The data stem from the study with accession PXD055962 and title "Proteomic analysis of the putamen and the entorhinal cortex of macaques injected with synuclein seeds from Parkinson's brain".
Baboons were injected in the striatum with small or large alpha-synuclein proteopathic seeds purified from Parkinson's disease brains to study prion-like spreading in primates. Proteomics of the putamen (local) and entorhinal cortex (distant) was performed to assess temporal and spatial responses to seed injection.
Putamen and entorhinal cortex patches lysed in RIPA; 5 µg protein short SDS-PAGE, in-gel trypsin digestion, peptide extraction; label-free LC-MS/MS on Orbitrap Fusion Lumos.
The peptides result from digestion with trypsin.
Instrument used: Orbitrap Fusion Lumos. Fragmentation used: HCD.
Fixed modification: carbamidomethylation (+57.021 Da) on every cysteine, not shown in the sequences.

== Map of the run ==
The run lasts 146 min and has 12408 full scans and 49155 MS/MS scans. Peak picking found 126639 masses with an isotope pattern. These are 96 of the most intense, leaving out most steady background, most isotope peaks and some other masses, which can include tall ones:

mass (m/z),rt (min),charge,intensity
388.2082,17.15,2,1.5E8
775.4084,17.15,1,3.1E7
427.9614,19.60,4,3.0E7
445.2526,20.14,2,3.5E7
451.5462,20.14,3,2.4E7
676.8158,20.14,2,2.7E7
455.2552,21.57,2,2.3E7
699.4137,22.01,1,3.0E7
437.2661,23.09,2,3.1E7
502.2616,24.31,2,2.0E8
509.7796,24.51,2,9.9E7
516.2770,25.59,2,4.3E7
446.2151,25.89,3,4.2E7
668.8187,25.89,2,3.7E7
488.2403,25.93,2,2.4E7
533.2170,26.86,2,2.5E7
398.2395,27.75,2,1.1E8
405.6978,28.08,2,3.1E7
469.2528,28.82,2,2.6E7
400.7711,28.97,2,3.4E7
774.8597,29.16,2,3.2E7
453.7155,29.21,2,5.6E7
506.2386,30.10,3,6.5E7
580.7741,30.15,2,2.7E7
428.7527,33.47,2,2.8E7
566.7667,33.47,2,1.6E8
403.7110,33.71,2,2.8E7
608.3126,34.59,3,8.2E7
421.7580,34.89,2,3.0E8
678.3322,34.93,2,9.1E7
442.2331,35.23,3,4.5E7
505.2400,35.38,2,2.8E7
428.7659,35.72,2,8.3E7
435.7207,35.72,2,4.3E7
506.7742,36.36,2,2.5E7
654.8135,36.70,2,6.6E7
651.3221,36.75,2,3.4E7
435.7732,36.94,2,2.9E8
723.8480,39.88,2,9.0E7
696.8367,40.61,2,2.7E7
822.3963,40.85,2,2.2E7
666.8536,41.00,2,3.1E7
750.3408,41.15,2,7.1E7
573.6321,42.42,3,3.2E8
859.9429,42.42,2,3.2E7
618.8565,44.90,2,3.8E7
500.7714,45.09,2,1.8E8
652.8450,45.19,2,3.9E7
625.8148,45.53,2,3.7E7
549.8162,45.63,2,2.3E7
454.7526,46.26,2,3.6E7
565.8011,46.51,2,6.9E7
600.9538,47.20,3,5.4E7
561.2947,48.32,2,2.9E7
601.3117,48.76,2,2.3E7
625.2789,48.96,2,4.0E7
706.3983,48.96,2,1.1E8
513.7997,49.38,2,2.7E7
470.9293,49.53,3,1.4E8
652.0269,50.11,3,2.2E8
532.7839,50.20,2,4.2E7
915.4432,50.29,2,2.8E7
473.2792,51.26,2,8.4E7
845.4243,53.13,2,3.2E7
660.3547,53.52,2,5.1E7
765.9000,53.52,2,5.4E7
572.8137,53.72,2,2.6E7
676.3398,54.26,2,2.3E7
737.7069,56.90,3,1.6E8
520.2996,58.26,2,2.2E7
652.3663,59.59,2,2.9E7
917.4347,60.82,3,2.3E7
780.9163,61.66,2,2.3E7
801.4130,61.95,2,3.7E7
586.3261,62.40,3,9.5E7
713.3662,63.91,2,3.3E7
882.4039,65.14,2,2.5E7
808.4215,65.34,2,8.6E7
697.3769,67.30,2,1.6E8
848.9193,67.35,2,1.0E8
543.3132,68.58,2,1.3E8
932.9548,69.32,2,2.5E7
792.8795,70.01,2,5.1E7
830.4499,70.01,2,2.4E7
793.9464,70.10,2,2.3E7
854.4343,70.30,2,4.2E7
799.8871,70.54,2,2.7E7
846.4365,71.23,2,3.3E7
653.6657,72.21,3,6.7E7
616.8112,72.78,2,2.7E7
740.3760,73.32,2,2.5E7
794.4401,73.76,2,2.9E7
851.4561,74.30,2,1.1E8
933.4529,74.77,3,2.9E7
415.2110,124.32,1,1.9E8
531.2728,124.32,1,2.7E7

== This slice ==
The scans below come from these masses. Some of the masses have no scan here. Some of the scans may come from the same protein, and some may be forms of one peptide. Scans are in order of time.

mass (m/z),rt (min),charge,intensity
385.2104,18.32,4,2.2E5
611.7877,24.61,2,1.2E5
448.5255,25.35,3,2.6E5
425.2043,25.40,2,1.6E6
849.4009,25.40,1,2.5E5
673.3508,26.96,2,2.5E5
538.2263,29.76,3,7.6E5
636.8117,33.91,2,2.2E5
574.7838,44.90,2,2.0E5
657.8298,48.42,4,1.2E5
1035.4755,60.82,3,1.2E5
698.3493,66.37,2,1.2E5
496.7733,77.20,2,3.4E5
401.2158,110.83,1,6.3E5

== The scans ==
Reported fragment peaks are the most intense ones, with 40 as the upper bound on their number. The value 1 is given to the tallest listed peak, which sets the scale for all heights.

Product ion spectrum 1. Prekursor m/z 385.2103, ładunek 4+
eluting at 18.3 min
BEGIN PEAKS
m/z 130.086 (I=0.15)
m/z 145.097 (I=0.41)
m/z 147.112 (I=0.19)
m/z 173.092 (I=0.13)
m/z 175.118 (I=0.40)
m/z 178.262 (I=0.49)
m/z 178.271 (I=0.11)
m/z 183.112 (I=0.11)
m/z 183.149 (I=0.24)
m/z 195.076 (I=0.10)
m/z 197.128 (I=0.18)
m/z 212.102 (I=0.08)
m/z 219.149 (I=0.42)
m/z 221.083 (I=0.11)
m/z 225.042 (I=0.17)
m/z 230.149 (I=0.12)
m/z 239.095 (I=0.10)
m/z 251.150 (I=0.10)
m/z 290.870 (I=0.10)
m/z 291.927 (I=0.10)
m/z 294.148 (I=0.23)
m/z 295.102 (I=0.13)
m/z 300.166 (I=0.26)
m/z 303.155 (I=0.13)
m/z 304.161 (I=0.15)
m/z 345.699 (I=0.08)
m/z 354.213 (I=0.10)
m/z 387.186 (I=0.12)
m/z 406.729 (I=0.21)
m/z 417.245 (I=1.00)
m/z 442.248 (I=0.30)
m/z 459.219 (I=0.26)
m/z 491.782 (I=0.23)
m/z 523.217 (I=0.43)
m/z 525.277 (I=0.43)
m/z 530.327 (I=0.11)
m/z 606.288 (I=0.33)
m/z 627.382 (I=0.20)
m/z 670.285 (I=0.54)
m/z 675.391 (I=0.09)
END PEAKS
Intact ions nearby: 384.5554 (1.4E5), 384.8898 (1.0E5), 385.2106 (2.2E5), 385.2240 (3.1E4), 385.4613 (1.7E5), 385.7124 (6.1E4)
Annotated peaks:
| m/z | ion |
|---|---|
| 417.25 | y3 |
| 175.12 | y1 |
| 627.38 | y5 |
| 304.16 | y2 |
| 387.19 | internal-LTGD |
Suggested sequence: GEPGAILTGDIPLER
Estimated confidence: 90%
Alternatives: nothing close
Protein: Collagen alpha-1(XV) chain (A0A096P119, Papio anubis)

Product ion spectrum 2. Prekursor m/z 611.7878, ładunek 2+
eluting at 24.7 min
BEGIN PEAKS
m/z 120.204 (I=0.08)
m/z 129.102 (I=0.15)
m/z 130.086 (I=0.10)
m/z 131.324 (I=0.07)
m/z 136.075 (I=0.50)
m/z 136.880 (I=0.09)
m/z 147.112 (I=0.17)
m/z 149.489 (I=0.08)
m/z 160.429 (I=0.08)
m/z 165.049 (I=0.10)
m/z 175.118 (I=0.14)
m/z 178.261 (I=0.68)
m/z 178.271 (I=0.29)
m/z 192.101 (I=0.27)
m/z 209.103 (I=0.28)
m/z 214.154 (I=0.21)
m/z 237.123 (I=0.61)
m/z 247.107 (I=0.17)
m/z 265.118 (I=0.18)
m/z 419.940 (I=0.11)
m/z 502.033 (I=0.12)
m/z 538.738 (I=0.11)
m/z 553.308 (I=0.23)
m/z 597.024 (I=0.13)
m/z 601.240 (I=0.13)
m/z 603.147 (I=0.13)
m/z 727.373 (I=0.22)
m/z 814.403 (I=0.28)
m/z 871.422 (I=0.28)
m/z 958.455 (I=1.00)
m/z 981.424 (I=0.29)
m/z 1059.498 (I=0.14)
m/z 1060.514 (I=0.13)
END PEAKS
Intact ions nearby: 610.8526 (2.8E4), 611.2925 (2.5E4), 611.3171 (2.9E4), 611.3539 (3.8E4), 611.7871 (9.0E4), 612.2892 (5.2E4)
Annotated peaks:
| m/z | ion |
|---|---|
| 958.46 | y10 |
| 237.12 | a2 |
| 136.08 | immonium Y |
| 814.40 | y8 |
| 871.42 | y9 |
| 209.10 | internal-HA |
| 553.31 | y5 |
| 727.37 | y7 |
| 265.12 | b2 |
| 147.11 | y1 |
| 247.11 | b2-H2O |
| 129.10 | y1-H2O |
| 1059.50 | y11 |
| 538.74 | b11++ |
| 130.09 | y1-NH3 |
Suggested sequence: YTSGSSSPTHAK
Estimated confidence: 99%
Alternatives: nothing close
Protein: Claudin (CLDN11, A0A8I5NFZ2, Papio anubis)

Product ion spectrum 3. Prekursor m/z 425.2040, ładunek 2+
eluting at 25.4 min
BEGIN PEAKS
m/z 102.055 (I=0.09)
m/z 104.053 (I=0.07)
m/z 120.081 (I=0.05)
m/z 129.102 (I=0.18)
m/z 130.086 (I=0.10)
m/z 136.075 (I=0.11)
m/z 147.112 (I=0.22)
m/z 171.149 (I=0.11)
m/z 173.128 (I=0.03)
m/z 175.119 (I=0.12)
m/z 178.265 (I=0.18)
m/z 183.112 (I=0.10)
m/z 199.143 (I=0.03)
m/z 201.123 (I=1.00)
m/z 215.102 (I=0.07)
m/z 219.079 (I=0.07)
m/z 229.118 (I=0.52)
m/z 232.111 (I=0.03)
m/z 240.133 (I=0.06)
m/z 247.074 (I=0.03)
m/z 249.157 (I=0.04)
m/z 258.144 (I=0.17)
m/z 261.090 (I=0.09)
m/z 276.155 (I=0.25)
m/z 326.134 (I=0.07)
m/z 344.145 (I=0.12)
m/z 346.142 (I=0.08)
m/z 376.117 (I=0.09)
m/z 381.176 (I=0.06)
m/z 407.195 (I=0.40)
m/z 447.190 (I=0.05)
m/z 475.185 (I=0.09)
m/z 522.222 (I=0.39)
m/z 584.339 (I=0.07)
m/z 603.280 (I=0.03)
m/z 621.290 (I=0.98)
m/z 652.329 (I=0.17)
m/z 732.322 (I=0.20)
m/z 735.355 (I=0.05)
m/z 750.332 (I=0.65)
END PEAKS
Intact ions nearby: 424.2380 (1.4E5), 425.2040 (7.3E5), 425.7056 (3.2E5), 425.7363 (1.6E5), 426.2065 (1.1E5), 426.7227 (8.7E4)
Annotated peaks:
| m/z | ion |
|---|---|
| 201.12 | a2 |
| 621.29 | y5 |
| 750.33 | y6 |
| 229.12 | b2 |
| 407.20 | y3 |
| 522.22 | y4 |
| 276.16 | y2 |
| 147.11 | y1 |
| 732.32 | y6-H2O |
| 129.10 | y1-H2O |
| 258.14 | y2-H2O |
| 344.15 | internal-EVD |
| 130.09 | y1-NH3 |
| 102.06 | immonium E |
| 261.09 | internal-ME |
| 376.12 | internal-DME |
| 475.19 | internal-EVDM |
| 346.14 | internal-VDM |
| 326.13 | internal-EVD-H2O |
| 104.05 | immonium M |
| 219.08 | internal-DM-CO |
| 215.10 | internal-VD |
| 603.28 | y5-H2O |
| 247.07 | internal-DM |
Suggested sequence: VEVDMEK
Estimated confidence: 99%
Alternatives: nothing close
Protein: Vesicle-fusing ATPase (NSF, A0A096P679, Papio anubis)

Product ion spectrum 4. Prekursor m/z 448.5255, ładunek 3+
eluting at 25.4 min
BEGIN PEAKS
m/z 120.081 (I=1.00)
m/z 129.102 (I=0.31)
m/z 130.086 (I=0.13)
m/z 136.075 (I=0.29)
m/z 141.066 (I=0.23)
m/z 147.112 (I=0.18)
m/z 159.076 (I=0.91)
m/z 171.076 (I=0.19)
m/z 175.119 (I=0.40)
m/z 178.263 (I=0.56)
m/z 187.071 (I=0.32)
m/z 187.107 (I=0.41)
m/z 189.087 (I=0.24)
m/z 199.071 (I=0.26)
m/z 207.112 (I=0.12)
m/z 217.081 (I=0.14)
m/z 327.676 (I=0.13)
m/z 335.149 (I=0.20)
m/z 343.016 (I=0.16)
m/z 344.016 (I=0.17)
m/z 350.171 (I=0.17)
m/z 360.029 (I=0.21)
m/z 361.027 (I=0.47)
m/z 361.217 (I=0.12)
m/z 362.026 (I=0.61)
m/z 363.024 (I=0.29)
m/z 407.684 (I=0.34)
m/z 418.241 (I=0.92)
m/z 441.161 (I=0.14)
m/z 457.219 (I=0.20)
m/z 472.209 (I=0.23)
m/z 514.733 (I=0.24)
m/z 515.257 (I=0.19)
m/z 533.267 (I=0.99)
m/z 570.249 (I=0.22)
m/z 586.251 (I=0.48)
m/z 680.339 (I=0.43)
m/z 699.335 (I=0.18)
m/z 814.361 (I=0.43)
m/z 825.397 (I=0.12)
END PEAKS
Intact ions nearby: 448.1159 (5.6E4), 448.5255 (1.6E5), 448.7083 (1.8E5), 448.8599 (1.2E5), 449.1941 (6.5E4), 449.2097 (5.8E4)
Annotated peaks:
| m/z | ion |
|---|---|
| 159.08 | a2 |
| 586.25 | y4 |
| 814.36 | y6 |
| 175.12 | y1 |
| 407.68 | y6++ |
| 187.07 | b2 |
| 514.73 | y8++ |
| 472.21 | y3 |
| 570.25 | y9-H2O++ |
| 335.15 | y2 |
| 457.22 | y7++ |
| 699.34 | y5 |
| 350.17 | y5++ |
Suggested sequence: DAEDVDLNHCR
Estimated confidence: 99%
Alternatives: nothing close
Protein: Protein phosphatase 1 regulatory subunit 7 (A0A096ND99, Papio anubis)

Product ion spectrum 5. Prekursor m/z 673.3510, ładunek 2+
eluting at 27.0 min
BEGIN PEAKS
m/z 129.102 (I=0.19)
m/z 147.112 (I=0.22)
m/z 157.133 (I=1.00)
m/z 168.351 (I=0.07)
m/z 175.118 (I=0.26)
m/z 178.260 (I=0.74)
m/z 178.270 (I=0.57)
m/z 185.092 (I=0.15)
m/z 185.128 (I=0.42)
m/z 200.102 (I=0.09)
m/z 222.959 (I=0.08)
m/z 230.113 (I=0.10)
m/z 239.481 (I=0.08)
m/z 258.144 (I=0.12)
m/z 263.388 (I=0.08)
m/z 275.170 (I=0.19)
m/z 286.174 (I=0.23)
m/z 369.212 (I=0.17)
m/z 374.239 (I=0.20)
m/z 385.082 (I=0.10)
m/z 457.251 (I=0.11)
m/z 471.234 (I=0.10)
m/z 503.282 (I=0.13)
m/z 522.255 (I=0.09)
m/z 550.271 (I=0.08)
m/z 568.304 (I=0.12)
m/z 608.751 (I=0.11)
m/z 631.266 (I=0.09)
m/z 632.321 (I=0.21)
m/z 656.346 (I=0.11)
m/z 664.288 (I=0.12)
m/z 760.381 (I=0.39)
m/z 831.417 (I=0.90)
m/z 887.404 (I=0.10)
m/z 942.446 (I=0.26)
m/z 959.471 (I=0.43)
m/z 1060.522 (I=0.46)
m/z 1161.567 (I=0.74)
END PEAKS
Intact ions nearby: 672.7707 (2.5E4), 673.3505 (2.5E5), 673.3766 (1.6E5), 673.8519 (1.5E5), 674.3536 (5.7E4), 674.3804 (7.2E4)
Annotated peaks:
| m/z | ion |
|---|---|
| 157.13 | a2 |
| 831.42 | y7 |
| 1161.57 | y10 |
| 1060.52 | y9 |
| 959.47 | y8 |
| 185.13 | b2 |
| 760.38 | y6 |
| 942.45 | y8-NH3 |
| 286.17 | b3 |
| 147.11 | y1 |
| 632.32 | y5 |
| 374.24 | y3 |
| 275.17 | y2 |
| 129.10 | y1-H2O |
| 369.21 | b4-H2O |
| 503.28 | y4 |
| 568.30 | b6-H2O |
| 258.14 | y2-NH3 |
| 471.23 | y8-H2O++ |
| 230.11 | internal-TQ |
| 522.26 | y9-NH3++ |
| 200.10 | internal-QA |
Suggested sequence: AITTQAQEEVQK
Estimated confidence: 99%
Alternatives: nothing close
Protein: A-kinase anchoring protein 12 (AKAP12, A0A2I3LMR5, Papio anubis)

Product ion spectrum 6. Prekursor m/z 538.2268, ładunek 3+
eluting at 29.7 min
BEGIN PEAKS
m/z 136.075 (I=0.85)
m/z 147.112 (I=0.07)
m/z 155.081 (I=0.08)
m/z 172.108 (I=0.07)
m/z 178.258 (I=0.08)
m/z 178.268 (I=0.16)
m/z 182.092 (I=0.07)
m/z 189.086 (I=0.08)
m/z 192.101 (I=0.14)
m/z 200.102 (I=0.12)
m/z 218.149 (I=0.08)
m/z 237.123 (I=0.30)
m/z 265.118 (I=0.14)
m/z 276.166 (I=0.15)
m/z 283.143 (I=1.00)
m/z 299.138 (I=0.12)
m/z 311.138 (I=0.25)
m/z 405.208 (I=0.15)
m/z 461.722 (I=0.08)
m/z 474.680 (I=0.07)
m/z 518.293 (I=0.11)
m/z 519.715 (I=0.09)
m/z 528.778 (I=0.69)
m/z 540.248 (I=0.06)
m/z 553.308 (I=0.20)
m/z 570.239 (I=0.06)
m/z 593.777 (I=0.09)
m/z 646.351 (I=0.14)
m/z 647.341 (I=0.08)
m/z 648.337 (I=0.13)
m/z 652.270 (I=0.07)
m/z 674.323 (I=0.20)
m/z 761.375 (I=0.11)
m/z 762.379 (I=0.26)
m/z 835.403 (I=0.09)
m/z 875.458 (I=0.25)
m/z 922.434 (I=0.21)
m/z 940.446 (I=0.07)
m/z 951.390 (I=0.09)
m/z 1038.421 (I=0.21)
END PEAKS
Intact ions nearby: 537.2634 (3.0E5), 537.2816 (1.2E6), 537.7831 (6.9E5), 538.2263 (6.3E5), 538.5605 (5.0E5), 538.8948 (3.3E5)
Annotated peaks:
| m/z | ion |
|---|---|
| 283.14 | a2 |
| 136.08 | immonium Y |
| 237.12 | internal-YT-CO |
| 311.14 | b2 |
| 1038.42 | y10 |
| 553.31 | y5 |
| 265.12 | internal-YT |
| 519.72 | y10++ |
| 951.39 | y9 |
| 218.15 | y2 |
| 189.09 | internal-TS |
| 147.11 | y1 |
| 940.45 | y10-H3PO4 |
| 570.24 | y11++ |
Suggested sequence: FYYTSGSSS[Phospho]PTHAK
Estimated confidence: 55%
Alternatives: FYYTSGS[Phospho]SSPTHAK (confidence 20%); FYYTSGSS[Phospho]SPTHAK (confidence 20%)
Protein: Claudin (CLDN11, A0A8I5NFZ2, Papio anubis)

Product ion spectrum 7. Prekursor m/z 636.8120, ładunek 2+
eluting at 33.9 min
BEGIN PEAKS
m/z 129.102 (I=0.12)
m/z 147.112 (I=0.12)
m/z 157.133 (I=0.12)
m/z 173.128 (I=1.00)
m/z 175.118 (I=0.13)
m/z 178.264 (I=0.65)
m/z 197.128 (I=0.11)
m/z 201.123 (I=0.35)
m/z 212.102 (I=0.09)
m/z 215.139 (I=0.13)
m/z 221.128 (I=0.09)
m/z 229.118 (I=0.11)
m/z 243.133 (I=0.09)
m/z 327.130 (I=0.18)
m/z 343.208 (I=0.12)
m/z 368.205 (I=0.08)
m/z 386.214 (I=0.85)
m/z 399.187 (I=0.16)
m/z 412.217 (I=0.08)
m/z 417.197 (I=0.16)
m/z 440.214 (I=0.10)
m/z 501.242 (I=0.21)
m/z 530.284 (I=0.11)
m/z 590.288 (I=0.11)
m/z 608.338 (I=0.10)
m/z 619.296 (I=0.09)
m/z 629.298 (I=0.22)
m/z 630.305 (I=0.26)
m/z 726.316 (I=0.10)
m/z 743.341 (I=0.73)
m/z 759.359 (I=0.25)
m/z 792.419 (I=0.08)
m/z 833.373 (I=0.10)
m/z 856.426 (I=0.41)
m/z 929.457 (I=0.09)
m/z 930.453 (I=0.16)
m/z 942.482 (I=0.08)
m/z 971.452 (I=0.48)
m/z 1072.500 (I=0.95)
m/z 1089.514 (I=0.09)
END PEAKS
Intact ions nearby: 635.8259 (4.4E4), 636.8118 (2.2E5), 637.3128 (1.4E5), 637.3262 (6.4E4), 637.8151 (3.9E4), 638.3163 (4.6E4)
Annotated peaks:
| m/z | ion |
|---|---|
| 173.13 | a2 |
| 1072.50 | y9 |
| 386.21 | y3 |
| 743.34 | y6 |
| 971.45 | y8 |
| 856.43 | y7 |
| 201.12 | b2 |
| 629.30 | y5 |
| 501.24 | y4 |
| 327.13 | internal-DPN |
| 417.20 | b4 |
| 399.19 | b4-H2O |
| 215.14 | internal-LT |
| 175.12 | y1 |
| 197.13 | internal-LT-H2O |
| 530.28 | b5 |
| 229.12 | internal-DL |
| 726.32 | y6-NH3 |
| 212.10 | internal-PN |
| 368.21 | y3-H2O |
Suggested sequence: SLTDLNQDPNR
Estimated confidence: 99%
Alternatives: nothing close
Protein: Phospholipid phosphatase-related protein type 4 (PLPPR4, A0A8I5NMH9, Papio anubis)

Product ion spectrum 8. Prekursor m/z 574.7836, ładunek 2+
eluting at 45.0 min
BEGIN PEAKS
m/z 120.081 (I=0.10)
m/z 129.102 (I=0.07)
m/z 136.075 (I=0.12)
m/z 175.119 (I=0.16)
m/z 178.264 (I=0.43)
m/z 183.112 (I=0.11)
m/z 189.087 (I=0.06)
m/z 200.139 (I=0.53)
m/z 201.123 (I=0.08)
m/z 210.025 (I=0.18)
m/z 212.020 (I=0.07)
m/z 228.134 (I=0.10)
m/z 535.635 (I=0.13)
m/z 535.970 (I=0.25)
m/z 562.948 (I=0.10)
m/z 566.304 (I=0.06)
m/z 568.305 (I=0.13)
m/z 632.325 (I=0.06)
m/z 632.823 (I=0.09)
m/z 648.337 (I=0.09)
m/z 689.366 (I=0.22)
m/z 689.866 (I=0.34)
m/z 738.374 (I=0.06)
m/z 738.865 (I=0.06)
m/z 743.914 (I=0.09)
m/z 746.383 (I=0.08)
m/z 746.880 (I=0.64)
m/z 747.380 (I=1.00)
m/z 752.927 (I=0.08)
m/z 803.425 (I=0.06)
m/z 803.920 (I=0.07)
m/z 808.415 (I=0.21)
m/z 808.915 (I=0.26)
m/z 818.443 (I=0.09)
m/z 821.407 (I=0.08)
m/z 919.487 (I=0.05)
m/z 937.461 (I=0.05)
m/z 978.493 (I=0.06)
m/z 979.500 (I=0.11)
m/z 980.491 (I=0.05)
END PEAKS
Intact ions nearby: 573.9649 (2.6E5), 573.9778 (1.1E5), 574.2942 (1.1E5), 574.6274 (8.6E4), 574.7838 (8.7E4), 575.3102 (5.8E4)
Annotated peaks:
| m/z | ion |
|---|---|
| 648.34 | y5 |
| 818.44 | y7 |
| 129.10 | y1-H2O |
| 919.49 | y8 |
Suggested sequence: DNTGILECVK
Estimated confidence: 90%
Alternatives: nothing close
Protein: Mitochondrial outer membrane protein SLC25A46 (SLC25A46, A0A096MMM2, Papio anubis)

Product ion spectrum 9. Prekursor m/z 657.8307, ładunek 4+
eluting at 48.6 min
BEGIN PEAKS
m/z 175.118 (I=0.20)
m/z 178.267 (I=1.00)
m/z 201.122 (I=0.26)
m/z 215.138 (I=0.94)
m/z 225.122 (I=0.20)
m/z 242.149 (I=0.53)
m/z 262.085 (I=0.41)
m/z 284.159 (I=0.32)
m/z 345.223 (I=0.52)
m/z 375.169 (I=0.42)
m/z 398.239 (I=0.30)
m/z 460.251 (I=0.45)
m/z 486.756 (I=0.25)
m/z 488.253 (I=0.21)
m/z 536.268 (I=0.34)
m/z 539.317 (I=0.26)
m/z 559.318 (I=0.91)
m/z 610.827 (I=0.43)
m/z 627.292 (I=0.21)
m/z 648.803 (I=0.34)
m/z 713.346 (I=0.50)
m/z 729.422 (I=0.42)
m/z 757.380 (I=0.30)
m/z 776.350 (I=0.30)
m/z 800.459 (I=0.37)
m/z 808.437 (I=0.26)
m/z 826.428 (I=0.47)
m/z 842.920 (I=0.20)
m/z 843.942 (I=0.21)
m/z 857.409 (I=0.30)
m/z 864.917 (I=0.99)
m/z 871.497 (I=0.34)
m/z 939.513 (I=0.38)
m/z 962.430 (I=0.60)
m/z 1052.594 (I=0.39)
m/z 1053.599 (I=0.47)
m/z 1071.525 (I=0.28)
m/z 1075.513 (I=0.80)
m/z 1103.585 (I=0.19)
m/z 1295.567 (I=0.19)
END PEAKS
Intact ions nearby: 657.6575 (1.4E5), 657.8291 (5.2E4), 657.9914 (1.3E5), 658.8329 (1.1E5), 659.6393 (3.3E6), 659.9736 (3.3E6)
Annotated peaks:
| m/z | ion |
|---|---|
| 864.92 | y17++ |
| 559.32 | y5 |
| 242.15 | internal-AAV |
| 345.22 | y3 |
| 460.25 | y4 |
| 375.17 | internal-TMAA |
| 729.42 | y7 |
| 800.46 | y8 |
| 871.50 | y9 |
| 175.12 | y1 |
| 1103.59 | y11 |
Suggested sequence: AAAEVSKELSESQGHTMAAAVVDGIR with an M+1 precursor
Estimated confidence: 90%
Alternatives: nothing close
Protein: A-kinase anchoring protein 12 (AKAP12, A0A2I3LMR5, Papio anubis)

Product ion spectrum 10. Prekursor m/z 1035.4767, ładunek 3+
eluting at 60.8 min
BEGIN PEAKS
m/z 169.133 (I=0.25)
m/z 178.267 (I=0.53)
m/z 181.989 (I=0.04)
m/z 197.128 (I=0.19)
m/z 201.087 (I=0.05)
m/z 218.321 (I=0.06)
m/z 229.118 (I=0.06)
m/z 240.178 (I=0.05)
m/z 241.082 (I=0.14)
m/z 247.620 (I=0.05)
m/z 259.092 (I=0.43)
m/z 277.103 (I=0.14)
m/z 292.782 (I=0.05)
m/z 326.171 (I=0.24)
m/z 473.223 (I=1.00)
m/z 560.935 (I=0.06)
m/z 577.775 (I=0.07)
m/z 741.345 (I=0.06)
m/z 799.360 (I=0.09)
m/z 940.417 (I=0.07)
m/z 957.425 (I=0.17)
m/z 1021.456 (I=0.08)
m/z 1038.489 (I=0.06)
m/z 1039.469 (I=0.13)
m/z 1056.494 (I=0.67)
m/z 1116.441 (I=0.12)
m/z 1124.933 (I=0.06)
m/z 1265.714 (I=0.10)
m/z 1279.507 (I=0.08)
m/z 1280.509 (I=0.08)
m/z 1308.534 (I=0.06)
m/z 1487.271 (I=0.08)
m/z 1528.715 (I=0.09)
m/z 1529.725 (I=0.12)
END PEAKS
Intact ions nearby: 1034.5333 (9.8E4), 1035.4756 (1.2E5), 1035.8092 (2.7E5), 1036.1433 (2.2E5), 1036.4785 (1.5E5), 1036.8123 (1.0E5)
Annotated peaks:
| m/z | ion |
|---|---|
| 473.22 | y4 |
| 259.09 | y2-H2O |
| 326.17 | internal-PVE |
| 277.10 | y2 |
| 1529.73 | y14 isotope |
| 1116.44 | b11 |
| 1528.72 | y14 |
| 1280.51 | b12 isotope |
| 1279.51 | b12 |
| 201.09 | b2 |
Suggested sequence: AEEAAQENASDYLAIPSENKENSAVPVEE
Estimated confidence: 60%
Alternatives: nothing close
Protein: Sodium channel regulatory subunit beta-3 (SCN3B, A0A096N6P0, Papio anubis), if the peptide is right

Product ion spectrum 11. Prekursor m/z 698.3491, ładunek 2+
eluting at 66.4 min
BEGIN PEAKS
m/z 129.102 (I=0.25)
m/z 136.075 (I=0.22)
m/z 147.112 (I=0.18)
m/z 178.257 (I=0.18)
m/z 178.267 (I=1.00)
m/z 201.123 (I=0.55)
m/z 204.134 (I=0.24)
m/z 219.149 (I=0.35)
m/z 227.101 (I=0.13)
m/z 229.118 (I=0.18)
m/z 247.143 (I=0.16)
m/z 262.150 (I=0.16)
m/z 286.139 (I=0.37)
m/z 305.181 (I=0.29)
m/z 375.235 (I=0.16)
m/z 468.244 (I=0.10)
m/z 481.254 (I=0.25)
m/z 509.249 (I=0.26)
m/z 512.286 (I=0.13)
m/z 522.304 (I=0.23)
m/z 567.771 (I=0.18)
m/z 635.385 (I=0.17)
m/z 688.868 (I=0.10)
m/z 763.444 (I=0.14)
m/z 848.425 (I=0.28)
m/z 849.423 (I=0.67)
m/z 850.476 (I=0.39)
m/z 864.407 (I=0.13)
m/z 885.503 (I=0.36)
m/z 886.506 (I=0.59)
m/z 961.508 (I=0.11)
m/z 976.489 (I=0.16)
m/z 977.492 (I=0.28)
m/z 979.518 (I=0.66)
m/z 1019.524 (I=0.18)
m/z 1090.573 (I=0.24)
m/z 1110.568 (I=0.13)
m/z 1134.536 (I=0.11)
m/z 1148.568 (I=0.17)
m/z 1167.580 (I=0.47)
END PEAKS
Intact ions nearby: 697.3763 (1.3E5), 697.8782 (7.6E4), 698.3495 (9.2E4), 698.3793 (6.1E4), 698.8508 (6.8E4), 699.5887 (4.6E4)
Annotated peaks:
| m/z | ion |
|---|---|
| 979.52 | y8 |
| 201.12 | a2 |
| 1167.58 | y10 |
| 850.48 | y7 |
| 286.14 | b3 |
| 481.25 | y8-H2O++ |
| 522.30 | y4 |
| 229.12 | b2 |
| 635.39 | y5 |
| 262.15 | y2 |
| 375.24 | y3 |
| 763.44 | y6 |
| 1110.57 | y9 |
| 961.51 | y8-H2O |
Suggested sequence: DLGMESQIFISR
Estimated confidence: 99%
Alternatives: nothing close
Protein: Rab GDP dissociation inhibitor (GDI2, A0A2I3MLM6, Papio anubis)

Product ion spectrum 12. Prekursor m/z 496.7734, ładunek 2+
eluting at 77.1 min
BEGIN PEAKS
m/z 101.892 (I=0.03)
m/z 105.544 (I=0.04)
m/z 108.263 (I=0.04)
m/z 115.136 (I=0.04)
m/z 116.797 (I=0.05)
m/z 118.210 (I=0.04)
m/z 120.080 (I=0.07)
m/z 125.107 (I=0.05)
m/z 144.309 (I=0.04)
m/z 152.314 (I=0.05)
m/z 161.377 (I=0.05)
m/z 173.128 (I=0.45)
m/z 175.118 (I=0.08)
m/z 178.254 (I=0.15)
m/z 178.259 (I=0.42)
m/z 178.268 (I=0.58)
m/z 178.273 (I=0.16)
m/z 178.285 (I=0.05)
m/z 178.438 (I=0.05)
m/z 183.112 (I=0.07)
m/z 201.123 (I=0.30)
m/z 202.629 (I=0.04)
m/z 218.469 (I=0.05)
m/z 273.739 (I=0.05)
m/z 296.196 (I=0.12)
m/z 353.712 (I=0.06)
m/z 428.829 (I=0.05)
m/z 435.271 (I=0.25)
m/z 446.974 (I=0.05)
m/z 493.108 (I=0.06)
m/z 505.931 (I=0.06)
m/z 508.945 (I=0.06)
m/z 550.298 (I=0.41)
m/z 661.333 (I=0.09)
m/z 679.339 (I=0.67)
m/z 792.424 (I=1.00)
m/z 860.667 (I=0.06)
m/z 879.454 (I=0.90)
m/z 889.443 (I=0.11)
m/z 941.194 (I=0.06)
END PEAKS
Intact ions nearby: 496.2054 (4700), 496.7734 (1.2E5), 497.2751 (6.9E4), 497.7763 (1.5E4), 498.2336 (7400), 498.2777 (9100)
Annotated peaks:
| m/z | ion |
|---|---|
| 792.42 | y6 |
| 879.45 | y7 |
| 679.34 | y5 |
| 173.13 | a2 |
| 550.30 | y4 |
| 201.12 | b2 |
| 435.27 | y3 |
| 296.20 | b3-H2O |
| 661.33 | y5-H2O |
| 175.12 | y1 |
| 120.08 | immonium F |
| 183.11 | b2-H2O |
Suggested sequence: LSLEDLFR
Estimated confidence: 99%
Alternatives: nothing close
Protein: Dipeptidyl peptidase like 10 (DPP10, A0A2I3N9R2, Papio anubis)

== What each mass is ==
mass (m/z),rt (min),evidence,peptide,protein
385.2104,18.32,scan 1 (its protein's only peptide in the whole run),GEPGAILTGDIPLER,Collagen alpha-1(XV) chain (A0A096P119) (rests on one peptide)
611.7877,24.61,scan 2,YTSGSSSPTHAK,CLDN11
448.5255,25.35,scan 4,DAEDVDLNHCR,Protein phosphatase 1 regulatory subunit 7 (A0A096ND99)
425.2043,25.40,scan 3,VEVDMEK,NSF
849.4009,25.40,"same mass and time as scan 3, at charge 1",VEVDMEK,NSF
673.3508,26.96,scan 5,AITTQAQEEVQK,AKAP12
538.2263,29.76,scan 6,FYYTSGSSS[Phospho]PTHAK (site uncertain),CLDN11
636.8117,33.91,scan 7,SLTDLNQDPNR,PLPPR4
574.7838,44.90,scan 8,DNTGILECVK,SLC25A46
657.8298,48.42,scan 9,AAAEVSKELSESQGHTMAAAVVDGIR with an M+1 precursor,AKAP12
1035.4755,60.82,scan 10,AEEAAQENASDYLAIPSENKENSAVPVEE (uncertain),"SCN3B, if the peptide is right"
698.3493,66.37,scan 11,DLGMESQIFISR,GDI2
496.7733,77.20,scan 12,LSLEDLFR,DPP10
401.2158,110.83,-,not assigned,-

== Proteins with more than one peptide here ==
- Scans 2 and 6: 2 peptides of Claudin (CLDN11, A0A8I5NFZ2, Papio anubis). These scans cover residues 190-203 of its 207 residues.
- Scans 5 and 9: 2 peptides of A-kinase anchoring protein 12 (AKAP12, A0A2I3LMR5, Papio anubis). These scans cover residues 771-796 and 1654-1665 of its 1678 residues.